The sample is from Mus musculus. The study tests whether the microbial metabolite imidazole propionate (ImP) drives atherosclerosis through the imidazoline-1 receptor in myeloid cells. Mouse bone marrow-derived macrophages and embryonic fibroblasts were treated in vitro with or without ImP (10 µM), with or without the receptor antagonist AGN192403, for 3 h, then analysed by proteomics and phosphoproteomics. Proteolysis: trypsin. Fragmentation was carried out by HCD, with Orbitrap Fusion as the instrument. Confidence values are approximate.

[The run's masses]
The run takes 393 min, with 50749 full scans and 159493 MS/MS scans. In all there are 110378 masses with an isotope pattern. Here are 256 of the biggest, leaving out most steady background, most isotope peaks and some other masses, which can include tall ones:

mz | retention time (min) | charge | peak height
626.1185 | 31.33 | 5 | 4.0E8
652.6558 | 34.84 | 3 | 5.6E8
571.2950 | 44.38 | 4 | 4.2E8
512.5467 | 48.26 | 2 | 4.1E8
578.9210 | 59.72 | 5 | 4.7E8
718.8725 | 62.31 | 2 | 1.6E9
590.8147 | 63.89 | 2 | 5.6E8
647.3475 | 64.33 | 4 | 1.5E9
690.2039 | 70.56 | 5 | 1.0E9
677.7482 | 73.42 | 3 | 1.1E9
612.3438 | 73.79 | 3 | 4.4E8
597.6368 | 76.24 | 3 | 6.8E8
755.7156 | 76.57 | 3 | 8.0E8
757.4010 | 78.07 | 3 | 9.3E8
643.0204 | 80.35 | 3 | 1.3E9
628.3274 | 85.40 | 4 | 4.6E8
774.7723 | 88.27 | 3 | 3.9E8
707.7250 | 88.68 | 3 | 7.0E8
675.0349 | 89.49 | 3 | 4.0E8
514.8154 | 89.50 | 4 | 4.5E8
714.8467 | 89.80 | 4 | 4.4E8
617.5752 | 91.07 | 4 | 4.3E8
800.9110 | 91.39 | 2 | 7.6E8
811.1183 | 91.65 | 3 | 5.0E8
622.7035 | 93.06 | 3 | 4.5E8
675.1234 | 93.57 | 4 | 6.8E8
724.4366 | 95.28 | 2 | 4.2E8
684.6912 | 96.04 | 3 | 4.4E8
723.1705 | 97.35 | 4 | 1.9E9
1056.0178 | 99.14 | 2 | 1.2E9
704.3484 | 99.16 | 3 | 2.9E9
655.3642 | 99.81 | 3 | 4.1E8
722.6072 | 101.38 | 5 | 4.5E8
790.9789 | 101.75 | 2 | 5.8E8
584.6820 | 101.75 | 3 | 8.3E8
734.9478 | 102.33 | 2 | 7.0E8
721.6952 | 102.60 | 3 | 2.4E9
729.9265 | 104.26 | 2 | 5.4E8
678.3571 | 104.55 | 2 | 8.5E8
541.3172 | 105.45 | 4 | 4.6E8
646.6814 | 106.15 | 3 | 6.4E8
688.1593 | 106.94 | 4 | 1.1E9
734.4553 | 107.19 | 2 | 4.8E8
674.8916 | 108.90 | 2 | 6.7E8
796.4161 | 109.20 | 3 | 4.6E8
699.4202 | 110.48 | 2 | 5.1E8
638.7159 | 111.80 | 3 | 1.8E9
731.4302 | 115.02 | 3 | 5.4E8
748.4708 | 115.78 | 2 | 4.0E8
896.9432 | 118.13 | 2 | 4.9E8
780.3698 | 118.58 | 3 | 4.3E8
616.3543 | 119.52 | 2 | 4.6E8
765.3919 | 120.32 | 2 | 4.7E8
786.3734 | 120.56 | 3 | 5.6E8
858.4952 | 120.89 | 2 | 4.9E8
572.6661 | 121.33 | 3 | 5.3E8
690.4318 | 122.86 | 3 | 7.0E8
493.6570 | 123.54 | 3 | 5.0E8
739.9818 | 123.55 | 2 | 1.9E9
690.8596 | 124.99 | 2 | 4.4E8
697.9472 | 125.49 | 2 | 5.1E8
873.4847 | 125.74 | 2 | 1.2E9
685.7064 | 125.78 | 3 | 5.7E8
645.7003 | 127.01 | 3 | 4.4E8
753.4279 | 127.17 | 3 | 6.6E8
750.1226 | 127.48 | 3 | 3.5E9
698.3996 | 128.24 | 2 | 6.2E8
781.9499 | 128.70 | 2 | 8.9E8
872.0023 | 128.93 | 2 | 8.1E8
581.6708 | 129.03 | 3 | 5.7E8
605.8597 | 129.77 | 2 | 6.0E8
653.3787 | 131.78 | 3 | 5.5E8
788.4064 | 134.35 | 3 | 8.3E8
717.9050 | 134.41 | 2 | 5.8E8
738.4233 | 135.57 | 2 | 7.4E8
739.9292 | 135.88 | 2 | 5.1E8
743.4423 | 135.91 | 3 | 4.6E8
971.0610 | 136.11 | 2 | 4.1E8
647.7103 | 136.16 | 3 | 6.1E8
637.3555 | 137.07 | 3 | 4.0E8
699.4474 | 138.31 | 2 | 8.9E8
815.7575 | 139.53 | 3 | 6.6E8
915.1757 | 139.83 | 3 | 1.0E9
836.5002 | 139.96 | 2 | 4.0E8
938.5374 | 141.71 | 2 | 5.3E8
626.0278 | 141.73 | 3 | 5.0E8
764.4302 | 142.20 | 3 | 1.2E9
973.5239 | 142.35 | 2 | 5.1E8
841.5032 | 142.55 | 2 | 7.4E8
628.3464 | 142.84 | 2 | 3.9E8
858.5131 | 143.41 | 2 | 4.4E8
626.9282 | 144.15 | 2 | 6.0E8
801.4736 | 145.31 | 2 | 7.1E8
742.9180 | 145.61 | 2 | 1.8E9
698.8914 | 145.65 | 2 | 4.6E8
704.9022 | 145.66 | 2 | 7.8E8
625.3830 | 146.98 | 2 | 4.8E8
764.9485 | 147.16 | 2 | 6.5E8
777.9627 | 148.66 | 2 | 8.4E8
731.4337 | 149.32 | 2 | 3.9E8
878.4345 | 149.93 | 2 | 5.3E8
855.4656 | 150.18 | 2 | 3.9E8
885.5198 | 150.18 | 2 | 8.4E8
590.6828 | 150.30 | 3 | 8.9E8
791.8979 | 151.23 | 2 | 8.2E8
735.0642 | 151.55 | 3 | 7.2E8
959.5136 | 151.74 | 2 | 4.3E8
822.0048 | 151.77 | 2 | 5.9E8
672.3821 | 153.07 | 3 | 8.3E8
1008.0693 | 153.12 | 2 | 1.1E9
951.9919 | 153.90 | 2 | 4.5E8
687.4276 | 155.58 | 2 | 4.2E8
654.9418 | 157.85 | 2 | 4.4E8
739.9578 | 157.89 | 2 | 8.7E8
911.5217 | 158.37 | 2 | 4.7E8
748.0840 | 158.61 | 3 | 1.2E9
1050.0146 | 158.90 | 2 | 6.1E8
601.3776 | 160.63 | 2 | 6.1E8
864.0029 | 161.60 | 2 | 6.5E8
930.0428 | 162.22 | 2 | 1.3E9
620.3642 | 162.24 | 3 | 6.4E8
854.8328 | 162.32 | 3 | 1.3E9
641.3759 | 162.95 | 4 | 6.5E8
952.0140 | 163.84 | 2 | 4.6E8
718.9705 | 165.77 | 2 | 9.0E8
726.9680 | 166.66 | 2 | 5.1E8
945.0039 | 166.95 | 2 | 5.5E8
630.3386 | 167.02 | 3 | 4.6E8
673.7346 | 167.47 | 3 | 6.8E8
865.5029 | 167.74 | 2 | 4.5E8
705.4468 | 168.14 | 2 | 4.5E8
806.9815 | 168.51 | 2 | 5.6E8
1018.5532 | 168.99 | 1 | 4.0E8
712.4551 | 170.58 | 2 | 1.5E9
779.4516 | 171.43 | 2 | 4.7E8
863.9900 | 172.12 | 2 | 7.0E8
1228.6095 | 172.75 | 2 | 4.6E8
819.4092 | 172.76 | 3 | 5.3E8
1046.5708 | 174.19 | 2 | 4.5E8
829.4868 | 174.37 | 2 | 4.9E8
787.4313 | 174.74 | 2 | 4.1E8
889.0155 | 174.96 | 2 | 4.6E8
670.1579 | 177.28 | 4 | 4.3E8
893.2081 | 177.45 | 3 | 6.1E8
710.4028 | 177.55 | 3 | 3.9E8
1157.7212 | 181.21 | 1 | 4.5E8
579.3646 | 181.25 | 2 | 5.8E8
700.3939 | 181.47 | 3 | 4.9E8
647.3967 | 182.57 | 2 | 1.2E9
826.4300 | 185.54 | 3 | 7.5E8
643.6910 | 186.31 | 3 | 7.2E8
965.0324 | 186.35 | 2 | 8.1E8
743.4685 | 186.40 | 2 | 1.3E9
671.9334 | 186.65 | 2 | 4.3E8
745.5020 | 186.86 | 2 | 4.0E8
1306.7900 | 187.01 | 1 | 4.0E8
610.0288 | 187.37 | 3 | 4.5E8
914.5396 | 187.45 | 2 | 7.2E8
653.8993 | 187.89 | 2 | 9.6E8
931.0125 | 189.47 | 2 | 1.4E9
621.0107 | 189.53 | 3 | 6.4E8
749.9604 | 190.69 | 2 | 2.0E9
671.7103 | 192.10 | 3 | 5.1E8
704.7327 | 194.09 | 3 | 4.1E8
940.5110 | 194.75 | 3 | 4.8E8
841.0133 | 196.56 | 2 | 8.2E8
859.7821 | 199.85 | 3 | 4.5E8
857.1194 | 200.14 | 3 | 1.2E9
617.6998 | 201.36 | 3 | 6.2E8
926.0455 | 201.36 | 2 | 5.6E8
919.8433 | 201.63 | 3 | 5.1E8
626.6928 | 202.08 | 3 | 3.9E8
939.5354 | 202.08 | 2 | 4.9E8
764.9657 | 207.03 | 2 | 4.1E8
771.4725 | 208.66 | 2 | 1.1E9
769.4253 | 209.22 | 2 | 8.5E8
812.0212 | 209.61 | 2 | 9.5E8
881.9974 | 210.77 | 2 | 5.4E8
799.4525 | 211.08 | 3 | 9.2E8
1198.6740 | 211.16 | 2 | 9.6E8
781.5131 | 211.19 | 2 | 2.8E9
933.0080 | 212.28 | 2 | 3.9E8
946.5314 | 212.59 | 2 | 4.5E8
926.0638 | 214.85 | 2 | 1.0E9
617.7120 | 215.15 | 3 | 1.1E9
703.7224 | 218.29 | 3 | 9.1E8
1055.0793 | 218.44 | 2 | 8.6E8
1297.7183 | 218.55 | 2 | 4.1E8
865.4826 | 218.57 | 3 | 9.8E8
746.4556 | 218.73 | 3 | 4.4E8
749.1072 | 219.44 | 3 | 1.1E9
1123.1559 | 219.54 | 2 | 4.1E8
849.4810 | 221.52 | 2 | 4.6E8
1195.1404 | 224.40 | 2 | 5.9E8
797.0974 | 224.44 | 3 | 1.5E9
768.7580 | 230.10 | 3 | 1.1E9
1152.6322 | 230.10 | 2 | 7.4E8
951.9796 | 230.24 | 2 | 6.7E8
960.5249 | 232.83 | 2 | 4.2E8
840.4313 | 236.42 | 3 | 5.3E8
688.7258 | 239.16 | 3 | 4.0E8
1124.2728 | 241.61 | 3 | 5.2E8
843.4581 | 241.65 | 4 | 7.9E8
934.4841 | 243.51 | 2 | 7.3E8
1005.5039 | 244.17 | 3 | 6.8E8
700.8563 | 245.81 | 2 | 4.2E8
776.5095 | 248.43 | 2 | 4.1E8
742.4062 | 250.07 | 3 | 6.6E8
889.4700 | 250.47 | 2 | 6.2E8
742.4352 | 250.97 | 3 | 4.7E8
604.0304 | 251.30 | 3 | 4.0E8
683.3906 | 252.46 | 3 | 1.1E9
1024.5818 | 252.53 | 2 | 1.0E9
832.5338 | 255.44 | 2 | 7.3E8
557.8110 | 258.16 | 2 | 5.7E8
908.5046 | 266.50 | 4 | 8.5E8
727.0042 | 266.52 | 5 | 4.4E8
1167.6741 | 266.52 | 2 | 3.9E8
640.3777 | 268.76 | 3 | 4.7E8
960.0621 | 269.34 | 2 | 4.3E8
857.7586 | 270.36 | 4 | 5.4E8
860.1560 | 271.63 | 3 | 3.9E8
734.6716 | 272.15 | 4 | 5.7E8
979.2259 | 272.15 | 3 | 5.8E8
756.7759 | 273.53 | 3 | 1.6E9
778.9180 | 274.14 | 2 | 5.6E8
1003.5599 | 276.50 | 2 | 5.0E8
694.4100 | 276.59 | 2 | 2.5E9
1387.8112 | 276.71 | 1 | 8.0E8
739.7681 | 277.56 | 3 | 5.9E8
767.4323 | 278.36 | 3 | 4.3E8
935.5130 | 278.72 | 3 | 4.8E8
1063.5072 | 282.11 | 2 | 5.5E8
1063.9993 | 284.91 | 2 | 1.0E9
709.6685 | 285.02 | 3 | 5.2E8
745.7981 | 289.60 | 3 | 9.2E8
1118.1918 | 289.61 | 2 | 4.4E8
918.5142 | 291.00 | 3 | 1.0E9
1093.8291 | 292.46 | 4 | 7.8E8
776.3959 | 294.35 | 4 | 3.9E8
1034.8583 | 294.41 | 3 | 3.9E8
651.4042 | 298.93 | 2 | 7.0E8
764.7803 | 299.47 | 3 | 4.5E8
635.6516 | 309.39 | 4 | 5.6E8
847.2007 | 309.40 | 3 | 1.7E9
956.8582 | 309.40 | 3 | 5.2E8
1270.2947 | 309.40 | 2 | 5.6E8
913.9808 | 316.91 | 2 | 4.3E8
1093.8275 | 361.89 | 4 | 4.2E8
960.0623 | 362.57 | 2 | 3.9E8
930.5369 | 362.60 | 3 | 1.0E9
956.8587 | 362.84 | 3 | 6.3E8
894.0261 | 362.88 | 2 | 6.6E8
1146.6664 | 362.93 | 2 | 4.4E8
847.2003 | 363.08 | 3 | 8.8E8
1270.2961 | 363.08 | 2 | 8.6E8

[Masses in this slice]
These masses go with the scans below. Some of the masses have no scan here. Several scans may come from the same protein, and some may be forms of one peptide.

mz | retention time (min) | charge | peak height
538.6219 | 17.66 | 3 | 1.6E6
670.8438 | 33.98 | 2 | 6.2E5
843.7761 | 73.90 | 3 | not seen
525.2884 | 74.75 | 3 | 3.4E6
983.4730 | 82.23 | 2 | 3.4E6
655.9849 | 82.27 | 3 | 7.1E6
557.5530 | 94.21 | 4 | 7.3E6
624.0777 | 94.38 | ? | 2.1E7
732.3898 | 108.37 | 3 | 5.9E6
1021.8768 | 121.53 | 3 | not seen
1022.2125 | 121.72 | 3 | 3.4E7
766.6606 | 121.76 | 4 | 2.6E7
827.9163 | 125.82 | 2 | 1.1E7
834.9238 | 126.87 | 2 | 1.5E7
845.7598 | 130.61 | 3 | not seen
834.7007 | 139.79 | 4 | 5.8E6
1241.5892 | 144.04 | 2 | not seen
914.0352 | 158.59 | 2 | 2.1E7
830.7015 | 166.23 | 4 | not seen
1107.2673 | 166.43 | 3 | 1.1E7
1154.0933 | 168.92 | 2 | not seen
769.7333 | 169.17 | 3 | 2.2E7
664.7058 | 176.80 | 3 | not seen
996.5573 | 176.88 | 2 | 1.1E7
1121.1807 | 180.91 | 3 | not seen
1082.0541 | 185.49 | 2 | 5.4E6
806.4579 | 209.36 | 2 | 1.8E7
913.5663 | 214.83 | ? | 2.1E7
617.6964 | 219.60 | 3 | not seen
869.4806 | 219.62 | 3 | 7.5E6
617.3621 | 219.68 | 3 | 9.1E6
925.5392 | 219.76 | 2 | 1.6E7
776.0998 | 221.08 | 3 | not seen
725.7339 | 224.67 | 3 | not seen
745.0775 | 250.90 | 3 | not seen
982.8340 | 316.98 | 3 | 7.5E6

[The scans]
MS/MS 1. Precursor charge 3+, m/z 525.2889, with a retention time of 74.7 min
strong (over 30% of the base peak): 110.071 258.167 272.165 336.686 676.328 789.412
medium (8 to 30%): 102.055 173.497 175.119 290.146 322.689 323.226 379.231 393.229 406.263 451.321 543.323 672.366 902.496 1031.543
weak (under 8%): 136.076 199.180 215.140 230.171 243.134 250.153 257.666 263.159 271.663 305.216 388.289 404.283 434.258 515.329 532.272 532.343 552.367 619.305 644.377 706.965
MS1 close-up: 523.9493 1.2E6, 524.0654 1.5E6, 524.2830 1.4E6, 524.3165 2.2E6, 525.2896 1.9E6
Peptide candidates:
  (tmtpro)-THEILGSLEDR, 0.99
From: Nestin (Nes, Q6P5H2)
Peak labels: 336.686 -> b3(2+) | 272.165 -> b2(2+) | 676.328 -> y6 | 789.412 -> y7 | 110.071 -> imm H | 175.119 -> y1 | 406.263 -> b1 | 543.323 -> b2 | 902.496 -> y8 | 672.366 -> b3 | 393.229 -> b4(2+) | 102.055 -> imm E | 290.146 -> y2 | 1031.543 -> y9 | 215.140 -> int EI-CO | 619.305 -> y5 | 305.216 -> tag ion | 263.159 -> b2-H2O(2+) | 515.329 -> a2 | 532.272 -> y4 | 243.134 -> int EI | 644.377 -> a3

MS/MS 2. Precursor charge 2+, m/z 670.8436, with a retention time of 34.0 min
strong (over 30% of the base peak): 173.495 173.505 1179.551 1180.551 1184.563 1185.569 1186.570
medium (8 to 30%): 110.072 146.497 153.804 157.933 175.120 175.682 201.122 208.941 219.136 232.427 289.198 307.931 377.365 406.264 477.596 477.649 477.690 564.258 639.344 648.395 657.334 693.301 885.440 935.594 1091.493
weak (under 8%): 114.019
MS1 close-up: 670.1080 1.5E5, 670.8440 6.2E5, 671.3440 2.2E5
Peptide candidates:
  (tmtpro)-TIEEAAC(cam)SR, 0.90
From: Nestin (Nes, Q6P5H2)
Peak labels: 175.120 -> y1 | 564.258 -> y5 | 648.395 -> b3 | 406.264 -> b1 | 693.301 -> y6

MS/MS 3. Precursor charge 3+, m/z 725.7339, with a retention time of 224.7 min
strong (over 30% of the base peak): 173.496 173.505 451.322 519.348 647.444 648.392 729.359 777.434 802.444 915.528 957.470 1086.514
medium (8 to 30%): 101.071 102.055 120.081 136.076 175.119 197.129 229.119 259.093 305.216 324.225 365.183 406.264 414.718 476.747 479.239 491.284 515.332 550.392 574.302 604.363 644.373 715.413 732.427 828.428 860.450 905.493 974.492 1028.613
Peptide candidates:
  (tmtpro)-TLEEQNQLLSAELGGLR, 0.99
From: Nestin (Nes, Q6P5H2)
Peak labels: 915.528 -> y9 | 802.444 -> y8 | 648.392 -> b3 | 777.434 -> b4 | 519.348 -> b2 | 1028.613 -> y10 | 905.493 -> b5 | 644.373 -> y6 | 715.413 -> y7 | 102.055 -> imm E | 305.216 -> tag ion | 101.071 -> imm Q | 175.119 -> y1 | 406.264 -> b1 | 515.332 -> y5

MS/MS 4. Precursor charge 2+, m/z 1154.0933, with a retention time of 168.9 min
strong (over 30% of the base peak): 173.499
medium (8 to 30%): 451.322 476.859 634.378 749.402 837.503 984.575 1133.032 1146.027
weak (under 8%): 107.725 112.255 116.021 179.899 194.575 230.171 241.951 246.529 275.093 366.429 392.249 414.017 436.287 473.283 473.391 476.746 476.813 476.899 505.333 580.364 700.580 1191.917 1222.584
Peptide candidates:
  (tmtpro)-SLEDESQETFGSLEK(tmtpro), 0.99
From: Nestin (Nes, Q6P5H2)
Peak labels: 451.322 -> y1 | 837.503 -> y5 | 749.402 -> b4 | 984.575 -> y6 | 634.378 -> b3 | 1222.584 -> b8 | 580.364 -> y2 | 392.249 -> b1 | 505.333 -> b2

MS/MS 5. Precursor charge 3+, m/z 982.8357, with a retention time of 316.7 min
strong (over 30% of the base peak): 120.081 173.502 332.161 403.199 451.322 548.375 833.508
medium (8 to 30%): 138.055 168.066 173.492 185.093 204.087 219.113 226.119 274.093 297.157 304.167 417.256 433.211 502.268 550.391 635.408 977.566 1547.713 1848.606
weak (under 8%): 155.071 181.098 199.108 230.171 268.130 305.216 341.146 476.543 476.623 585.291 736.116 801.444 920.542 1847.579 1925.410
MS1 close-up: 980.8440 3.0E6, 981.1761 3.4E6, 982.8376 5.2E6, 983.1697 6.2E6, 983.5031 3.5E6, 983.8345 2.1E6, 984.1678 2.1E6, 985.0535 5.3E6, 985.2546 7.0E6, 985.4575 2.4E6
Peptide candidates:
  (ac)-AAFAVDPQAPTLGSEPMMLGSPTSPK(tmtpro), 0.90
From: Nucleoporin NUP35 (Nup35, Q8R4R6)
Peak labels: 548.375 -> y2 | 332.161 -> b3 | 403.199 -> b4 | 833.508 -> y5 | 120.081 -> imm F | 451.322 -> y1 | 297.157 -> int PQA | 226.119 -> int PQ | 977.566 -> y7 | 635.408 -> y3 | 304.167 -> a3 | 185.093 -> b2 | 417.256 -> y5(2+) | 433.211 -> int FAVD | 219.113 -> int AF | 502.268 -> b5 | 181.098 -> int PT-H2O | 199.108 -> int PT | 305.216 -> tag ion | 341.146 -> int DPQ | 585.291 -> int PTLGSE | 920.542 -> y6

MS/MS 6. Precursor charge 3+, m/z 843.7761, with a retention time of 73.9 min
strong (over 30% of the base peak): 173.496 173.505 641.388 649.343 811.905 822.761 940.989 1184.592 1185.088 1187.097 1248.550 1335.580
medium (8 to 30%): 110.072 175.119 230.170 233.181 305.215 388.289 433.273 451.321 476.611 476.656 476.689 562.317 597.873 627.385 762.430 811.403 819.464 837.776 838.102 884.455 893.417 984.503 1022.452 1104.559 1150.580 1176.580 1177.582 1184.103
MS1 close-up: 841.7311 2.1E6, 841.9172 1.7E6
Peptide candidates:
  (tmtpro)-QESLK(tmtpro)SPEEEDQQAFR, 0.99
From: Nestin (Nes, Q6P5H2)
Peak labels: 649.343 -> b3 | 1248.550 -> y10 | 1335.580 -> y11 | 641.388 -> b6(2+) | 940.989 -> b11(2+) | 175.119 -> y1 | 838.102 -> precursor-NH3(3+) | 1022.452 -> y8 | 597.873 -> b5(2+) | 305.215 -> tag ion | 562.317 -> b2 | 893.417 -> y7 | 984.503 -> y14(2+) | 762.430 -> b4 | 1104.559 -> b14(2+) | 884.455 -> y12(2+) | 433.273 -> b1 | 837.776 -> precursor-H2O(3+)

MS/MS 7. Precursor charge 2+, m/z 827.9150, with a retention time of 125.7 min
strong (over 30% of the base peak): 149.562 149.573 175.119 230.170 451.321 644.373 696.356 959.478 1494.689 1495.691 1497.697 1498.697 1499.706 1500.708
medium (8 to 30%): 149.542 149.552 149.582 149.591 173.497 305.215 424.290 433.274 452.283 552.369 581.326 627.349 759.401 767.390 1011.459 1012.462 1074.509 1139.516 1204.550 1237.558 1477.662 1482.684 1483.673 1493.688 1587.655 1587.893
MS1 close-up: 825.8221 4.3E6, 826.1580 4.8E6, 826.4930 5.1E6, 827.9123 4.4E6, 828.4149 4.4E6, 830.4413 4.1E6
Peptide candidates:
  (tmtpro)-FEDAEDQVLER, 0.99
From: Nestin (Nes, Q6P5H2)
Peak labels: 644.373 -> y5 | 959.478 -> y8 | 175.119 -> y1 | 696.356 -> b3 | 452.283 -> b1 | 305.215 -> tag ion | 1011.459 -> b6 | 1139.516 -> b7 | 1074.509 -> y9 | 627.349 -> y5-NH3 | 759.401 -> y6 | 581.326 -> b2 | 424.290 -> a1 | 767.390 -> b4

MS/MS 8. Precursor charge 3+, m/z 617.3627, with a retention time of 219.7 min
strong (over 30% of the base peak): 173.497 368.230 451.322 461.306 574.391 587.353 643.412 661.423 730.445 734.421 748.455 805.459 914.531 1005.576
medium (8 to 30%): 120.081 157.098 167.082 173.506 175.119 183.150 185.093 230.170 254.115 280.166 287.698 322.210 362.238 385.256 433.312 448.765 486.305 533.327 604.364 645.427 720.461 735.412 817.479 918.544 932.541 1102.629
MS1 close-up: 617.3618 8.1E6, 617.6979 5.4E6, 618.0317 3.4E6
Peptide candidates:
  (tmtpro)-GVLSSPSLAFTTPIR, 0.99
From: Nucleoporin NUP35 (Nup35, Q8R4R6)
Peak labels: 805.459 -> y7 | 734.421 -> y6 | 748.455 -> b5 | 461.306 -> b2 | 574.391 -> b3 | 661.423 -> b4 | 730.445 -> b5-H2O | 1005.576 -> y9 | 587.353 -> y5 | 368.230 -> y3-NH3 | 914.531 -> b7-H2O | 643.412 -> b4-H2O | 167.082 -> int SP-H2O | 1102.629 -> y10 | 918.544 -> y8 | 932.541 -> b7 | 385.256 -> y3 | 185.093 -> int SP | 175.119 -> y1 | 120.081 -> imm F | 362.238 -> b1 | 486.305 -> y4 | 157.098 -> int SP-CO | 720.461 -> a5 | 433.312 -> a2

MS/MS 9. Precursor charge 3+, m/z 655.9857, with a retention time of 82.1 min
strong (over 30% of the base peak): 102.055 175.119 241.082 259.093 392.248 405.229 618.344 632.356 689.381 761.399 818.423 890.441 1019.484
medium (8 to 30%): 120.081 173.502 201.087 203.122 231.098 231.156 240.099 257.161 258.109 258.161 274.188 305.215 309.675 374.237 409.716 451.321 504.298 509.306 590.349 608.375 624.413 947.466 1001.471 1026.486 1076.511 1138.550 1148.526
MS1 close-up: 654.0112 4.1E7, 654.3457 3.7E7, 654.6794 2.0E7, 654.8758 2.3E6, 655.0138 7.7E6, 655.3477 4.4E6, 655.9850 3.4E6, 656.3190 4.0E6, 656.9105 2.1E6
Peptide candidates:
  (tmtpro)-SPEAEEEEEQVMVR, 0.99
From: Nestin (Nes, Q6P5H2)
Peak labels: 618.344 -> b3 | 689.381 -> b4 | 392.248 -> b1 | 818.423 -> b5 | 175.119 -> y1 | 890.441 -> y7 | 405.229 -> y3 | 761.399 -> y6 | 241.082 -> int EE-H2O | 102.055 -> imm E | 632.356 -> y5 | 1019.484 -> y8 | 259.093 -> int EE | 504.298 -> y4 | 947.466 -> b6 | 1148.526 -> y9 | 274.188 -> y2 | 305.215 -> tag ion | 201.087 -> int EA | 1001.471 -> y8-H2O | 590.349 -> a3 | 257.161 -> y2-NH3 | 1076.511 -> b7 | 240.099 -> int EQ-H2O | 231.098 -> int EE-CO | 258.109 -> int EQ

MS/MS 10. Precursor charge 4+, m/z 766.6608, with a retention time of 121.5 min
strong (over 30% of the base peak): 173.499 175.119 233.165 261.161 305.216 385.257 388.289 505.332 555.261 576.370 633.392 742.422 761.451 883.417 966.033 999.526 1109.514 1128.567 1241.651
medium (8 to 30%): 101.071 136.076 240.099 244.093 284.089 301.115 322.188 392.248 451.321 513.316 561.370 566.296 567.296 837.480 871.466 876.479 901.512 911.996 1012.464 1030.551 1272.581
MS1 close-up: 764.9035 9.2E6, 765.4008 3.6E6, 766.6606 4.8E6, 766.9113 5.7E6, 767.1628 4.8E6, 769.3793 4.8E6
Peptide candidates:
  (tmtpro)-SLAGQDQEEQK(tmtpro)LEQETQQPLR, 0.99
From: Nestin (Nes, Q6P5H2)
Peak labels: 576.370 -> b3 | 505.332 -> b2 | 999.526 -> y8 | 175.119 -> y1 | 761.451 -> b5 | 385.257 -> y3 | 1128.567 -> y9 | 742.422 -> y6 | 305.216 -> tag ion | 1241.651 -> y10 | 633.392 -> b4 | 966.033 -> y13(2+) | 392.248 -> b1 | 901.512 -> y12(2+) | 871.466 -> y7 | 876.479 -> b6 | 911.996 -> b11(2+) | 513.316 -> y4 | 244.093 -> int QD | 837.480 -> y11(2+) | 561.370 -> int QK(tmtpro) | 101.071 -> imm Q | 301.115 -> int GQD | 1030.551 -> y14(2+)

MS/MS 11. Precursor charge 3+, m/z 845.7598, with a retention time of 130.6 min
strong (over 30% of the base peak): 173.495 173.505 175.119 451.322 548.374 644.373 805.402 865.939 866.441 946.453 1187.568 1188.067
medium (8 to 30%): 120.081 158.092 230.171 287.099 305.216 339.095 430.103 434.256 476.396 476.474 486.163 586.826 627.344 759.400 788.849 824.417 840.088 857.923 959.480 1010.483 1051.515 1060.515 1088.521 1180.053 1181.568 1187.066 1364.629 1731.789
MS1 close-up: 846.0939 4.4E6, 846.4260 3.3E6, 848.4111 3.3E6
Peptide candidates:
  (tmtpro)-ENQEPLRFEEAEDQVLER, 0.99
From: Nestin (Nes, Q6P5H2)
Peak labels: 644.373 -> y5 | 175.119 -> y1 | 946.453 -> b13(2+) | 805.402 -> b4 | 866.441 -> y14(2+) iso1 | 865.939 -> y14(2+) | 1010.483 -> b14(2+) | 959.480 -> y8 | 759.400 -> y6 | 840.088 -> precursor-NH3(3+) | 305.216 -> tag ion | 1051.515 -> y17(2+) | 158.092 -> y1-NH3 | 1088.521 -> y9 | 627.344 -> y5-NH3 | 120.081 -> imm F | 1364.629 -> y11 | 434.256 -> b1 | 824.417 -> b11(2+)

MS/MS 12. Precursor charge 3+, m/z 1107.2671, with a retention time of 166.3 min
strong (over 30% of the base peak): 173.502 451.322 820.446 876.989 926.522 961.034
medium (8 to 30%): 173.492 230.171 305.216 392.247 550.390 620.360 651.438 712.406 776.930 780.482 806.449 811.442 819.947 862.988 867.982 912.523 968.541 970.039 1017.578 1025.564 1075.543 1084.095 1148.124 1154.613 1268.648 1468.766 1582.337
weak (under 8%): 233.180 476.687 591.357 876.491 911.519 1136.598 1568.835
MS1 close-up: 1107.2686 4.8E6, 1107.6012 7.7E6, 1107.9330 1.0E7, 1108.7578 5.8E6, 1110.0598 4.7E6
Peptide candidates:
  (tmtpro)-SLDK(tmtpro)ENQESLVSLNEGGMETVK(tmtpro), 0.99
From: Nestin (Nes, Q6P5H2)
Peak labels: 820.446 -> b9(2+) | 451.322 -> y1 | 926.522 -> b11(2+) | 876.989 -> b10(2+) | 961.034 -> b12-H2O(2+) | 776.930 -> b8(2+) | 1025.564 -> y7 | 651.438 -> y3 | 620.360 -> b3 | 867.982 -> b10-H2O(2+) | 780.482 -> y4 | 811.442 -> b9-H2O(2+) | 712.406 -> b7(2+) | 550.390 -> y2 | 1268.648 -> y9 | 970.039 -> b12(2+) | 305.216 -> tag ion | 392.247 -> b1 | 968.541 -> y6 | 1017.578 -> b13-H2O(2+) | 1154.613 -> y8 | 1468.766 -> y11 | 912.523 -> y5 iso1 | 1148.124 -> b15(2+) | 911.519 -> y5 | 1136.598 -> y8-H2O | 591.357 -> b5(2+)

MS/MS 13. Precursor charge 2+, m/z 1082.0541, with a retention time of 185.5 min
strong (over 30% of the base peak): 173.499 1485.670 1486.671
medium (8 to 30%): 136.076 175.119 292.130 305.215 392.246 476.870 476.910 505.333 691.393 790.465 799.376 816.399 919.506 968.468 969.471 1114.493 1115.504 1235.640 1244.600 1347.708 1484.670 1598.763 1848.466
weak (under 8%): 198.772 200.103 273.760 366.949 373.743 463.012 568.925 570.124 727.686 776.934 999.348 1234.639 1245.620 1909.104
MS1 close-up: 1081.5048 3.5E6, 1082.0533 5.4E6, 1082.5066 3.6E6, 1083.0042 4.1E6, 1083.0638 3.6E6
Peptide candidates:
  (tmtpro)-SLGEVEWELPGSGSQQR, 0.99
From: Nestin (Nes, Q6P5H2)
Peak labels: 816.399 -> y8 | 790.465 -> b5 | 1244.600 -> y11 | 691.393 -> b4 | 392.246 -> b1 | 919.506 -> b6 | 305.215 -> tag ion | 175.119 -> y1 | 1235.640 -> b8 iso1 | 799.376 -> y8-NH3 | 1347.708 -> b9 | 505.333 -> b2 | 1234.639 -> b8

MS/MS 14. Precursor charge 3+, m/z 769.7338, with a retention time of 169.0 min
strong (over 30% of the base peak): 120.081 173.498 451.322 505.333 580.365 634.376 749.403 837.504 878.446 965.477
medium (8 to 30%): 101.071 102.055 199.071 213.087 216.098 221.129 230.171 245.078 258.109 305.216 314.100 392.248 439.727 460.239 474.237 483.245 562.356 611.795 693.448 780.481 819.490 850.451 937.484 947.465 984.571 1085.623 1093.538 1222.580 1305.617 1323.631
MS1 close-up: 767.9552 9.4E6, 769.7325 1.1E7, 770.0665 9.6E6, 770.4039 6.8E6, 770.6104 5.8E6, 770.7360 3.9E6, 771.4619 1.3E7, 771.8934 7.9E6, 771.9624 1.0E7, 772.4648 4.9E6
Same neutral mass as scan 4, in a different charge state and at about the same time. Shared peaks include that scan's b2, b3, b4, b8, y1, y2, y5 and y6.
Peptide candidates:
  (tmtpro)-SLEDESQETFGSLEK(tmtpro), 0.99
From: Nestin (Nes, Q6P5H2)
Peak labels: 580.365 -> y2 | 749.403 -> b4 | 878.446 -> b5 | 451.322 -> y1 | 837.504 -> y5 | 634.376 -> b3 | 965.477 -> b6 | 120.081 -> imm F | 505.333 -> b2 | 1093.538 -> b7 | 245.078 -> int ED | 1305.617 -> b9-H2O | 693.448 -> y3 | 780.481 -> y4 | 947.465 -> b6-H2O | 102.055 -> imm E | 258.109 -> int QE | 562.356 -> y2-H2O | 216.098 -> int SQ | 392.248 -> b1 | 1222.580 -> b8 | 984.571 -> y6 | 101.071 -> imm Q | 1323.631 -> b9 | 850.451 -> a5 | 819.490 -> y5-H2O | 305.216 -> tag ion | 1085.623 -> y7 | 937.484 -> a6

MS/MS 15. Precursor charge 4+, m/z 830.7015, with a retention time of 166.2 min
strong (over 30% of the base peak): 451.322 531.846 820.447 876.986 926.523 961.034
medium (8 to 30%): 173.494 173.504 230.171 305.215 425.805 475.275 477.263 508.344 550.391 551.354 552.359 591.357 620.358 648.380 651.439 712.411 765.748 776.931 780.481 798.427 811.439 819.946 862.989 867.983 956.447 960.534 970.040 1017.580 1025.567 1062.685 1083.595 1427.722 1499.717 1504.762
The same neutral mass as scan 12, at another charge and at about the same time. The peaks in common include that scan's b10(2+), b11(2+), b12(2+), y1, y2, y3, y4 and y7.
Peptide candidates:
  (tmtpro)-SLDK(tmtpro)ENQESLVSLNEGGMETVK(tmtpro), 0.99
From: Nestin (Nes, Q6P5H2)
Peak labels: 451.322 -> y1 | 876.986 -> b10(2+) | 926.523 -> b11(2+) | 820.447 -> b9(2+) | 961.034 -> b12-H2O(2+) | 550.391 -> y2 | 867.983 -> b10-H2O(2+) | 651.439 -> y3 | 648.380 -> b6(2+) | 780.481 -> y4 | 970.040 -> b12(2+) | 811.439 -> b9-H2O(2+) | 305.215 -> tag ion | 776.931 -> b8(2+) | 591.357 -> b5(2+) | 1025.567 -> y7 | 620.358 -> b3 | 1083.595 -> b14(2+) | 712.411 -> b7(2+) | 1017.580 -> b13-H2O(2+)

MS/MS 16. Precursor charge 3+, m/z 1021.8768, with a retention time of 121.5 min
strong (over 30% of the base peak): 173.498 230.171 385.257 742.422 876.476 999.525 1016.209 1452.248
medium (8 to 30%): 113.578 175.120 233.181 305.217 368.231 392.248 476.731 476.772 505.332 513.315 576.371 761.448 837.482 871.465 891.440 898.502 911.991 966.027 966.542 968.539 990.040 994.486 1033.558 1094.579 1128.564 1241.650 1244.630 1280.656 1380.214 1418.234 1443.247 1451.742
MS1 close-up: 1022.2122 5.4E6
The same neutral mass as scan 10, at another charge and at about the same time. Recurring here: scan 10's y4, y6, y7, y8, y9, y10, y11(2+) and y13(2+).
Peptide candidates:
  (tmtpro)-SLAGQDQEEQK(tmtpro)LEQETQQPLR, 0.99
From: Nestin (Nes, Q6P5H2)
Peak labels: 876.476 -> b6 | 385.257 -> y3 | 1016.209 -> precursor-NH3(3+) | 742.422 -> y6 | 999.525 -> y8 | 1128.564 -> y9 | 576.371 -> b3 | 505.332 -> b2 | 392.248 -> b1 | 1241.650 -> y10 | 175.120 -> y1 | 911.991 -> b11(2+) | 871.465 -> y7 | 968.539 -> b12(2+) | 1244.630 -> y18(2+) | 368.231 -> y3-NH3 | 305.217 -> tag ion | 761.448 -> b5 | 837.482 -> y11(2+) | 1094.579 -> y15(2+) | 966.027 -> y13(2+) | 1380.214 -> b19-NH3(2+) | 513.315 -> y4

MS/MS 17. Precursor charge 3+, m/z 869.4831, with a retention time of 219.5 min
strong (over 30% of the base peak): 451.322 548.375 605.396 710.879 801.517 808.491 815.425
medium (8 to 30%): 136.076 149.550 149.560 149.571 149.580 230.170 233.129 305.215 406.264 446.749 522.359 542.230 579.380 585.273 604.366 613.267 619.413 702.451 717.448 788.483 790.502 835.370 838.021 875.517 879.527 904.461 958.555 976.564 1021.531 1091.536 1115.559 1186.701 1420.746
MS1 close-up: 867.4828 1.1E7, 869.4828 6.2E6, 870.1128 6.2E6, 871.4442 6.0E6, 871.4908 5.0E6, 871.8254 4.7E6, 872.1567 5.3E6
Peptide candidates:
  (tmtpro)-TPTLASTPIPPMSEAPYPK(tmtpro), 0.99
From: Nestin (Nes, Q6P5H2)
Peak labels: 548.375 -> y2 | 451.322 -> y1 | 710.879 -> y10(2+) | 808.491 -> y4 | 406.264 -> b1 | 1186.701 -> b9 | 958.555 -> b7-H2O | 788.483 -> b5 | 976.564 -> b7 | 613.267 -> int PPMSEA | 305.215 -> tag ion | 542.230 -> int PPMSE | 875.517 -> b6 | 717.448 -> b4 | 1420.746 -> y10 | 136.076 -> imm Y | 879.527 -> y5 | 604.366 -> b3

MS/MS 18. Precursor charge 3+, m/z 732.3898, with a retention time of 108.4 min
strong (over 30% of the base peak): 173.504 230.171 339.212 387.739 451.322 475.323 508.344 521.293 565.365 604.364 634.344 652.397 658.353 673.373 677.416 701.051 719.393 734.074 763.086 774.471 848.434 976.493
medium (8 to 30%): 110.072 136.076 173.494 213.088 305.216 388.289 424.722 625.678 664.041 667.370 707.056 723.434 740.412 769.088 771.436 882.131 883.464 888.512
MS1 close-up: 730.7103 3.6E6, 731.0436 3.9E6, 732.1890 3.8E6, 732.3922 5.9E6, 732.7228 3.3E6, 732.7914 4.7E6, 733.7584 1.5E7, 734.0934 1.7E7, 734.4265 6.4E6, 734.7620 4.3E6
Peptide candidates:
  (tmtpro)-AVEDEQMTVNPPEK(tmtpro), 0.99
From: Nestin (Nes, Q6P5H2)
Peak labels: 774.471 -> y4 | 451.322 -> y1 | 387.739 -> y4(2+) | 719.393 -> b4 | 677.416 -> y3 | 976.493 -> b6 | 848.434 -> b5 | 339.212 -> y3(2+) | 475.323 -> b2 | 604.364 -> b3 | 305.216 -> tag ion | 888.512 -> y5

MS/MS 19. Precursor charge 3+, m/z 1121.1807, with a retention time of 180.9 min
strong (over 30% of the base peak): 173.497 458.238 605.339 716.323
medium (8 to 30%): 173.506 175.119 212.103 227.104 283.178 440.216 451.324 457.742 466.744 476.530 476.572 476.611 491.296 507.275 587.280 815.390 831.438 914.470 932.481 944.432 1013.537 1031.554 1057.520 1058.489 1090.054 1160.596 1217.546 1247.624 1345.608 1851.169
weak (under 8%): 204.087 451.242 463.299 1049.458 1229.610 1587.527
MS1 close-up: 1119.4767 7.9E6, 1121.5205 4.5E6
Peptide candidates:
  (tmtpro)-WNPETVESPGGVEDSQQC(cam)LEVEEGPER, 0.90
From: Nestin (Nes, Q6P5H2)
Peak labels: 605.339 -> b2 | 458.238 -> y4 | 716.323 -> y6 | 1160.596 -> b7 | 815.390 -> y7 | 932.481 -> b5 | 1247.624 -> b8 | 1057.520 -> y9 | 491.296 -> b1 | 831.438 -> b4 | 1217.546 -> y10 | 587.280 -> y5 | 1031.554 -> b6 | 212.103 -> int NP | 914.470 -> b5-H2O | 944.432 -> y8 | 175.119 -> y1 | 440.216 -> int PGGVE | 1345.608 -> y11 | 227.104 -> int PE | 1013.537 -> b6-H2O | 1229.610 -> b8-H2O | 463.299 -> a1 | 1049.458 -> y19-NH3(2+)

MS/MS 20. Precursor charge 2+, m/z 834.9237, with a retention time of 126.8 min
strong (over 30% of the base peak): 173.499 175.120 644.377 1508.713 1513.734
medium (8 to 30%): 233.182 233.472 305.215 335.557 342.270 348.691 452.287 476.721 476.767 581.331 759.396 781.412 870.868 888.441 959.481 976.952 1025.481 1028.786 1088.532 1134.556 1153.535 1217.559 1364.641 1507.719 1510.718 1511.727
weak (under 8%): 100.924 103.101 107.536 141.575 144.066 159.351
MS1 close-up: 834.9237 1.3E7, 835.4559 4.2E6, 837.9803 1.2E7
Relative to scan 11, the neutral mass is about 866.42 Da lighter. Shared peaks include scan 11's y1, y5, y6, y8 and y9.
Peptide candidates:
  (tmtpro)-FEEAEDQVLER, 0.99
From: Nestin (Nes, Q6P5H2)
Peak labels: 644.377 -> y5 | 175.120 -> y1 | 959.481 -> y8 | 581.331 -> b2 | 452.287 -> b1 | 1217.559 -> y10 | 305.215 -> tag ion | 759.396 -> y6 | 1153.535 -> b7 | 888.441 -> y7 | 781.412 -> b4 | 1088.532 -> y9 | 1025.481 -> b6

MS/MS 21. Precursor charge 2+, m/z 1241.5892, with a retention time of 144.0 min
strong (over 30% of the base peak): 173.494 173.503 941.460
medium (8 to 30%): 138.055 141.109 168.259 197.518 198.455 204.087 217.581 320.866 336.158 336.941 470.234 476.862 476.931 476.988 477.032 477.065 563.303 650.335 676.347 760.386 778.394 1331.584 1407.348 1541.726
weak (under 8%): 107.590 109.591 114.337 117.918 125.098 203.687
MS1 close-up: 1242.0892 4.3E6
Peptide candidates:
  (tmtpro)-EESQYPLGGPEAEDQMLER, 0.90
From: Nestin (Nes, Q6P5H2)
Peak labels: 941.460 -> b5 | 676.347 -> y5 | 1541.726 -> y14 | 1331.584 -> y12 | 650.335 -> b3 | 778.394 -> b4 | 760.386 -> b4-H2O | 563.303 -> b2

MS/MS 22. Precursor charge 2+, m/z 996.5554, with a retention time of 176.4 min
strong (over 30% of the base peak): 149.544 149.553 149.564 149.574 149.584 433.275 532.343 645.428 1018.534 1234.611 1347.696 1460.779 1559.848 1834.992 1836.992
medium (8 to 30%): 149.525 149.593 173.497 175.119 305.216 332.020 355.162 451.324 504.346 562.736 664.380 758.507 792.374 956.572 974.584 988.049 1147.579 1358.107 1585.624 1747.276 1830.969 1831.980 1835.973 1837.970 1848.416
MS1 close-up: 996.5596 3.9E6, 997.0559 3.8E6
Peptide candidates:
  (tmtpro)-QVLLSEPQEAAALYR, 0.99
From: Acylamino-acid-releasing enzyme (Apeh, Q8R146)
Peak labels: 1018.534 -> y9 | 433.275 -> b1 | 1234.611 -> y11 | 532.343 -> b2 | 1347.696 -> y12 | 645.428 -> b3 | 1460.779 -> y13 | 1559.848 -> y14 | 758.507 -> b4 | 974.584 -> b6 | 305.216 -> tag ion | 664.380 -> y6 | 175.119 -> y1 | 504.346 -> a2 | 988.049 -> precursor-NH3(2+) | 956.572 -> b6-H2O | 1147.579 -> y10 | 355.162 -> int EPQ

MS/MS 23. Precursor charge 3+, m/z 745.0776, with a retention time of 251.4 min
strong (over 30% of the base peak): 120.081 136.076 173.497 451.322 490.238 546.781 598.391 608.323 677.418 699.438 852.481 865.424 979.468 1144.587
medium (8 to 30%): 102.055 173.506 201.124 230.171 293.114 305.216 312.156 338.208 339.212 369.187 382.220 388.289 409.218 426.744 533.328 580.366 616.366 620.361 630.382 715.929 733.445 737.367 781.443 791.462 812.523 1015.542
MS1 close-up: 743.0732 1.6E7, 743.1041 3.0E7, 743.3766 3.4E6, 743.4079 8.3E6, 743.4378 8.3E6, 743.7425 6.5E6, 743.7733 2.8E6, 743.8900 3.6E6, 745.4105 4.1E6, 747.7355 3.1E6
Peptide candidates:
  (tmtpro)-SSEEQNLESLITFK(tmtpro), 0.99
From: Nestin (Nes, Q6P5H2)
Peak labels: 451.322 -> y1 | 699.438 -> y3 | 979.468 -> b6 | 598.391 -> y2 | 608.323 -> b3 | 120.081 -> imm F | 865.424 -> b5 | 737.367 -> b4 | 305.216 -> tag ion | 812.523 -> y4 | 102.055 -> imm E
Probably mixed in: (tmtpro)-EISFAYEVLSNPEK(tmtpro), 3+, precursor 745.41. Ions: 580.366 -> y2 | 677.418 -> y3 | 781.443 -> b4 | 791.462 -> y4 | 852.481 -> b5 | 1015.542 -> b6 | 1144.587 -> b7

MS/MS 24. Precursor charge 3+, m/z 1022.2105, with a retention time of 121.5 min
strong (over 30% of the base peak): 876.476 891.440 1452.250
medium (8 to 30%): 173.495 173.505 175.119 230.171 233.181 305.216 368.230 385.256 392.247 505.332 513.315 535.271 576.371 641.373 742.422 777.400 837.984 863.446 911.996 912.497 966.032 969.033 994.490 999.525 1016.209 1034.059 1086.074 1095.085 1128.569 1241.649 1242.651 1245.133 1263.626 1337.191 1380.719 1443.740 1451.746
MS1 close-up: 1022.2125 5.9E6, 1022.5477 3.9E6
Against scan 10, this peptide measures about 1.00 Da heavier. The peaks in common include that scan's y1, y3, y4, y6, y8, y9, y10 and y13(2+). Shifted by that mass, divided by the ion's charge: scan 10's b11(2+) to 912.497.
Peptide candidates:
  (tmtpro)-SLAGQDQ(deam)EEQK(tmtpro)LEQETQQPLR, 0.80
  (tmtpro)-SLAGQDQEEQK(tmtpro)LEQETQQPLR with an M+1 precursor, 0.10
From: Nestin (Nes, Q6P5H2)
Peak labels, assuming the first: 876.476 -> b6 | 392.247 -> b1 | 385.256 -> y3 | 999.525 -> y8 | 1095.085 -> y15(2+) | 1016.209 -> precursor-H2O(3+) | 175.119 -> y1 | 576.371 -> b3 | 912.497 -> b11(2+) | 1128.569 -> y9 | 742.422 -> y6 | 505.332 -> b2 | 966.032 -> y13(2+) | 1242.651 -> y10 iso1 | 969.033 -> b12(2+) | 368.230 -> y3-NH3 | 1241.649 -> y10 | 305.216 -> tag ion | 1245.133 -> y18(2+) | 641.373 -> y5 | 513.315 -> y4 | 1337.191 -> y20(2+) | 1086.074 -> y15-H2O(2+)

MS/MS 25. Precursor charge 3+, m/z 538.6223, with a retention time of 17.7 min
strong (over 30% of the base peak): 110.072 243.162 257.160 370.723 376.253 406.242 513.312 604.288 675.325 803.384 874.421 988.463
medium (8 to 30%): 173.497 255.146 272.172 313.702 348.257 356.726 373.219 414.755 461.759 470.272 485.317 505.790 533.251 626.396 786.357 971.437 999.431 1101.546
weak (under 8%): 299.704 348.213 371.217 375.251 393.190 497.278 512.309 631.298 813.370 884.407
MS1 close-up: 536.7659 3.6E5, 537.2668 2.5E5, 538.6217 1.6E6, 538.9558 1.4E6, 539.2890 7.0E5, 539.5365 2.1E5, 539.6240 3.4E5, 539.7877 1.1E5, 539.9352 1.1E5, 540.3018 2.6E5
Peptide candidates:
  (tmtpro)-AHLNAQAAC(cam)TPR, 0.99
From: Nestin (Nes, Q6P5H2)
Peak labels: 513.312 -> b2 | 257.160 -> b2(2+) | 370.723 -> b4(2+) | 376.253 -> b1 | 675.325 -> y6 | 110.072 -> imm H | 406.242 -> b5(2+) | 988.463 -> y9 | 803.384 -> y7 | 874.421 -> y8 | 604.288 -> y5 | 313.702 -> b3(2+) | 255.146 -> y2-NH3 | 485.317 -> a2 | 533.251 -> y4 | 470.272 -> b6(2+) | 786.357 -> y7-NH3 | 971.437 -> y9-NH3 | 348.257 -> a1 | 461.759 -> b6-NH3(2+) | 1101.546 -> y10 | 272.172 -> y2 | 626.396 -> b3 | 505.790 -> b7(2+) | 373.219 -> y3 | 497.278 -> b7-NH3(2+) | 393.190 -> y7-H2O(2+)

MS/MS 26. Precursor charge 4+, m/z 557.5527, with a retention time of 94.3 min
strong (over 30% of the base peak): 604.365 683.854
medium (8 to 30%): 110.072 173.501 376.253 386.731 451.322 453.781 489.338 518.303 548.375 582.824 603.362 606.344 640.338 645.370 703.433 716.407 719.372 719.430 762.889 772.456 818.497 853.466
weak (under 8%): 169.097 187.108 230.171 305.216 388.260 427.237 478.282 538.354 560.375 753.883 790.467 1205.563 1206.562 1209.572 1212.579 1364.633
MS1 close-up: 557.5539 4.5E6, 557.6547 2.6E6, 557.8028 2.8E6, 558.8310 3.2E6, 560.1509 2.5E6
Peptide candidates:
  (tmtpro)-ALDVSASDEEMARPK(tmtpro), 0.99
From: Acylamino-acid-releasing enzyme (Apeh, Q8R146)
Peak labels: 604.365 -> b3 | 683.854 -> y9(2+) | 762.889 -> y11(2+) | 582.824 -> y7(2+) | 376.253 -> b1 | 489.338 -> b2 | 548.375 -> y2 | 640.338 -> y8(2+) | 719.372 -> y10(2+) | 772.456 -> b5-H2O | 703.433 -> b4 | 451.322 -> y1 | 518.303 -> y6(2+) | 453.781 -> y5(2+) | 169.097 -> int VS-H2O | 790.467 -> b5 | 388.260 -> y4(2+) | 187.108 -> int VS | 305.216 -> tag ion | 753.883 -> y11-H2O(2+)
Probably mixed in: (tmtpro)-TAEIVHAATANLR, 3+, precursor 557.66. Ions: 606.344 -> b3 | 645.370 -> y6 | 716.407 -> y7 | 719.430 -> b4 | 818.497 -> b5 | 853.466 -> y8

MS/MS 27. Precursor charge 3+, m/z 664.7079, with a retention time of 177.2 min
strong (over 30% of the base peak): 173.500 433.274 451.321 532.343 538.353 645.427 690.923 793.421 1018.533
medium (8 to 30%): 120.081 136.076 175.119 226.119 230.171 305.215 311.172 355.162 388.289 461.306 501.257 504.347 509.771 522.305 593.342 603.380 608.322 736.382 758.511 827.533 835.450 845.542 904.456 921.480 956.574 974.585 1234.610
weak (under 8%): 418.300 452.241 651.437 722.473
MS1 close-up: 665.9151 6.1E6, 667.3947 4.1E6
Same neutral mass as scan 22, in a different charge state. Recurring here: that scan's b1, b2, b3, b4, b6, y1, y9 and y11.
Peptide candidates:
  (tmtpro)-QVLLSEPQEAAALYR, 0.99
From: Acylamino-acid-releasing enzyme (Apeh, Q8R146)
Peak labels: 1018.533 -> y9 | 532.343 -> b2 | 645.427 -> b3 | 793.421 -> y7 | 433.274 -> b1 | 226.119 -> int PQ | 758.511 -> b4 | 921.480 -> y8 | 827.533 -> b5-H2O | 593.342 -> y5 | 305.215 -> tag ion | 175.119 -> y1 | 974.585 -> b6 | 136.076 -> imm Y | 509.771 -> y9(2+) | 1234.610 -> y11 | 845.542 -> b5 | 904.456 -> y8-NH3 | 355.162 -> int EPQ | 501.257 -> y9-NH3(2+) | 956.574 -> b6-H2O | 522.305 -> y4 | 504.347 -> a2 | 452.241 -> y8-H2O(2+)

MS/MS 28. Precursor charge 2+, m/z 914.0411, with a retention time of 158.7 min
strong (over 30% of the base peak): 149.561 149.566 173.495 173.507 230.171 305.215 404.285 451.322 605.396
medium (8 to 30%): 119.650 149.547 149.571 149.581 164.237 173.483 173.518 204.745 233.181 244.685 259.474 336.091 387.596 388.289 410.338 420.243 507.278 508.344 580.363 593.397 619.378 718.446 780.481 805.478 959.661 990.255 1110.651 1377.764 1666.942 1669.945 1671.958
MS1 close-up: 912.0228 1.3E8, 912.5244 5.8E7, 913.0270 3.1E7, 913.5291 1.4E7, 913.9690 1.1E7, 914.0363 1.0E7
Peptide candidates:
  (tmtpro)-VSQVSLESLEK(tmtpro), 0.99
From: Nestin (Nes, Q6P5H2)
Peak labels: 451.322 -> y1 | 404.285 -> b1 | 305.215 -> tag ion | 718.446 -> b4 | 780.481 -> y4 | 619.378 -> b3 | 805.478 -> b5 | 580.363 -> y2

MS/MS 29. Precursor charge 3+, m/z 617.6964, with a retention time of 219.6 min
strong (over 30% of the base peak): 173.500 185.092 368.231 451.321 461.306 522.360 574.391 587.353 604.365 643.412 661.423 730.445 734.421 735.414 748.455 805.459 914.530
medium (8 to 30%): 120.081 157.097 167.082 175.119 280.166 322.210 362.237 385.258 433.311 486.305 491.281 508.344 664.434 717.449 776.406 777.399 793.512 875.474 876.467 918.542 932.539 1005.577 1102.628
Peptide candidates:
  (tmtpro)-GVLSSPSLAFTTPIR with an M+1 precursor, 0.99
From: Nucleoporin NUP35 (Nup35, Q8R4R6)
Peak labels: 805.459 -> y7 | 734.421 -> y6 | 461.306 -> b2 | 574.391 -> b3 | 661.423 -> b4 | 748.455 -> b5 | 587.353 -> y5 | 730.445 -> b5-H2O | 643.412 -> b4-H2O | 914.530 -> b7-H2O | 185.092 -> int SP | 368.231 -> y3-NH3 | 932.539 -> b7 | 1005.577 -> y9 | 1102.628 -> y10 | 167.082 -> int SP-H2O | 918.542 -> y8 | 362.237 -> b1 | 433.311 -> a2 | 486.305 -> y4 | 175.119 -> y1 | 385.258 -> y3 | 120.081 -> imm F | 157.097 -> int SP-CO

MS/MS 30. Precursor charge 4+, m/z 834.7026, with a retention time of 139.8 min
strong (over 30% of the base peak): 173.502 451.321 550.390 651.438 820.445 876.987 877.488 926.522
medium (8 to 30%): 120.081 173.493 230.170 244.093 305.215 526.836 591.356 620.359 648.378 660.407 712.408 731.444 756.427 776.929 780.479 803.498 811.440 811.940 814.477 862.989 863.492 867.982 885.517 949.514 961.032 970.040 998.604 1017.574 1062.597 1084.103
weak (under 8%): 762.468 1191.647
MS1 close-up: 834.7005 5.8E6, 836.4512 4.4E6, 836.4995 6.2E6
Relative to scan 12, the neutral mass is about 16.00 Da heavier. The peaks in common include scan 12's b9(2+), b10(2+), b11(2+), b12(2+), y1, y2, y3 and y4.
Peptide candidates:
  (tmtpro)-SLDK(tmtpro)ENQESLVSLNEGGM(ox)ETVK(tmtpro), 0.99
From: Nestin (Nes, Q6P5H2)
Peak labels: 451.321 -> y1 | 926.522 -> b11(2+) | 877.488 -> b10(2+) iso1 | 820.445 -> b9(2+) | 651.438 -> y3 | 550.390 -> y2 | 876.987 -> b10(2+) | 776.929 -> b8(2+) | 811.940 -> b9-H2O(2+) iso1 | 961.032 -> b12-H2O(2+) | 811.440 -> b9-H2O(2+) | 867.982 -> b10-H2O(2+) | 780.479 -> y4 | 591.356 -> b5(2+) | 970.040 -> b12(2+) | 244.093 -> int EN | 526.836 -> b4(2+) | 712.408 -> b7(2+) | 648.378 -> b6(2+) | 620.359 -> b3 | 1017.574 -> b13-H2O(2+) | 305.215 -> tag ion | 762.468 -> y4-H2O

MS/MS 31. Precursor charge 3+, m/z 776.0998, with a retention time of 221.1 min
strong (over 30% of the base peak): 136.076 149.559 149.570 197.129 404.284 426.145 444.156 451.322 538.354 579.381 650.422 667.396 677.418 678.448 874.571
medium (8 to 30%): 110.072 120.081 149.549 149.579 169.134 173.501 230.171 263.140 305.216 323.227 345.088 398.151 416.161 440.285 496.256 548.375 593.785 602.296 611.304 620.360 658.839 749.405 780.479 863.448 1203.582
Peptide candidates:
  (tmtpro)-SLDENQETIVLLESK(tmtpro), 0.90
From: Nestin (Nes, Q6P5H2)
Peak labels: 451.322 -> y1 | 538.354 -> y2 | 667.396 -> y3 | 305.216 -> tag ion | 780.479 -> y4 | 863.448 -> b5 | 749.405 -> b4 | 620.360 -> b3 | 1203.582 -> b8-H2O

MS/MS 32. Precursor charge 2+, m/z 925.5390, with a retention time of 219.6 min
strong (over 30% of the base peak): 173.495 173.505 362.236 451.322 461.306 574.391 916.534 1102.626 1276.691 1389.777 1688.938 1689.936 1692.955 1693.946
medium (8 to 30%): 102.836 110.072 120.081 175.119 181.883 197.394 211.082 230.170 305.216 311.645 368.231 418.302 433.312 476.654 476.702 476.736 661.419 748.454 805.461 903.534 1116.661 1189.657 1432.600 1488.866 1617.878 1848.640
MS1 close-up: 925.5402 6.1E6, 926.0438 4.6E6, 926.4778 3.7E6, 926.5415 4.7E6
Same neutral mass as scan 8, at another charge and at about the same time. The peaks in common include scan 8's b1, b2, b3, b4, b5, y1, y7 and y10.
Peptide candidates:
  (tmtpro)-GVLSSPSLAFTTPIR, 0.99
From: Nucleoporin NUP35 (Nup35, Q8R4R6)
Peak labels: 1102.626 -> y10 | 1276.691 -> y12 | 461.306 -> b2 | 574.391 -> b3 | 362.236 -> b1 | 1389.777 -> y13 | 916.534 -> precursor-H2O(2+) | 175.119 -> y1 | 305.216 -> tag ion | 1116.661 -> b9 | 661.419 -> b4 | 120.081 -> imm F | 1189.657 -> y11 | 433.312 -> a2 | 805.461 -> y7 | 748.454 -> b5 | 368.231 -> y3-NH3

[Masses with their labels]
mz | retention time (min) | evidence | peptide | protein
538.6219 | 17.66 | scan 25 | (tmtpro)-AHLNAQAAC(cam)TPR | Nes
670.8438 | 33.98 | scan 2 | (tmtpro)-TIEEAAC(cam)SR | Nes
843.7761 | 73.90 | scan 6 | (tmtpro)-QESLK(tmtpro)SPEEEDQQAFR | Nes
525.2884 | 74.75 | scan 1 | (tmtpro)-THEILGSLEDR | Nes
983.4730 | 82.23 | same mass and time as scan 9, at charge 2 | (tmtpro)-SPEAEEEEEQVMVR | Nes
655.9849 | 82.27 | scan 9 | (tmtpro)-SPEAEEEEEQVMVR | Nes
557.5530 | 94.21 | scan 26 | (tmtpro)-ALDVSASDEEMARPK(tmtpro) | Apeh
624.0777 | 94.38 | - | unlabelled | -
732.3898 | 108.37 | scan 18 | (tmtpro)-AVEDEQMTVNPPEK(tmtpro) | Nes
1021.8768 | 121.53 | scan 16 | (tmtpro)-SLAGQDQEEQK(tmtpro)LEQETQQPLR | Nes
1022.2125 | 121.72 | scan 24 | (tmtpro)-SLAGQDQ(deam)EEQK(tmtpro)LEQETQQPLR (modification uncertain) | Nes
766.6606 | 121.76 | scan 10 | (tmtpro)-SLAGQDQEEQK(tmtpro)LEQETQQPLR | Nes
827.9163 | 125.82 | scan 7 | (tmtpro)-FEDAEDQVLER | Nes
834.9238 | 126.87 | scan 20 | (tmtpro)-FEEAEDQVLER | Nes
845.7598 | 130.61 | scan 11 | (tmtpro)-ENQEPLRFEEAEDQVLER | Nes
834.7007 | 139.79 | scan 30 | (tmtpro)-SLDK(tmtpro)ENQESLVSLNEGGM(ox)ETVK(tmtpro) | Nes
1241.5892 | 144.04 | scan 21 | (tmtpro)-EESQYPLGGPEAEDQMLER | Nes
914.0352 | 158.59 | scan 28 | (tmtpro)-VSQVSLESLEK(tmtpro) | Nes
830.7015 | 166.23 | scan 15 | (tmtpro)-SLDK(tmtpro)ENQESLVSLNEGGMETVK(tmtpro) | Nes
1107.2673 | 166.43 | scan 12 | (tmtpro)-SLDK(tmtpro)ENQESLVSLNEGGMETVK(tmtpro) | Nes
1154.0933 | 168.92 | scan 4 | (tmtpro)-SLEDESQETFGSLEK(tmtpro) | Nes
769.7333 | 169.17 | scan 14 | (tmtpro)-SLEDESQETFGSLEK(tmtpro) | Nes
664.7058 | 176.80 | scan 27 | (tmtpro)-QVLLSEPQEAAALYR | Apeh
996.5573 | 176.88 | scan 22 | (tmtpro)-QVLLSEPQEAAALYR | Apeh
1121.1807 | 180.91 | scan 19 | (tmtpro)-WNPETVESPGGVEDSQQC(cam)LEVEEGPER | Nes
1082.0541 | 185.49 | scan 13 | (tmtpro)-SLGEVEWELPGSGSQQR | Nes
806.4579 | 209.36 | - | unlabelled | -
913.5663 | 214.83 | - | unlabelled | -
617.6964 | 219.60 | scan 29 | (tmtpro)-GVLSSPSLAFTTPIR with an M+1 precursor | Nup35
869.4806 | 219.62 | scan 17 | (tmtpro)-TPTLASTPIPPMSEAPYPK(tmtpro) | Nes
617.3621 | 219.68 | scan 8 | (tmtpro)-GVLSSPSLAFTTPIR | Nup35
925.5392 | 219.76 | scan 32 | (tmtpro)-GVLSSPSLAFTTPIR | Nup35
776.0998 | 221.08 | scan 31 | (tmtpro)-SLDENQETIVLLESK(tmtpro) | Nes
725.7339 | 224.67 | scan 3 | (tmtpro)-TLEEQNQLLSAELGGLR | Nes
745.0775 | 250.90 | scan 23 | (tmtpro)-SSEEQNLESLITFK(tmtpro) | Nes
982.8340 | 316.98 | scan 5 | (ac)-AAFAVDPQAPTLGSEPMMLGSPTSPK(tmtpro) | Nup35

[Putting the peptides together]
- Scans 1, 2, 3, 4, 6, 7, 9, 10, 11, 12, 13, 14, 15, 16, 17, 18, 19, 20, 21, 23, 24, 25, 28, 30 and 31: 20 peptides of Nestin (Nes, Q6P5H2). These scans cover residues 28-44, 105-113, 149-160, 383-401, 644-676, 702-719, 726-741, 753-763, 841-855, 879-889, 913-923, 963-976, 1010-1024, 1032-1066, 1084-1105, 1181-1207 and 1216-1232 of its 1864 residues.
- Scans 5, 8, 29 and 32: 2 peptides of Nucleoporin NUP35 (Nup35, Q8R4R6). These scans cover residues 2-27 and 254-268 of its 325 residues.
- Scans 22, 26 and 27: 2 peptides of Acylamino-acid-releasing enzyme (Apeh, Q8R146). These scans cover residues 4-18 and 181-195 of its 732 residues.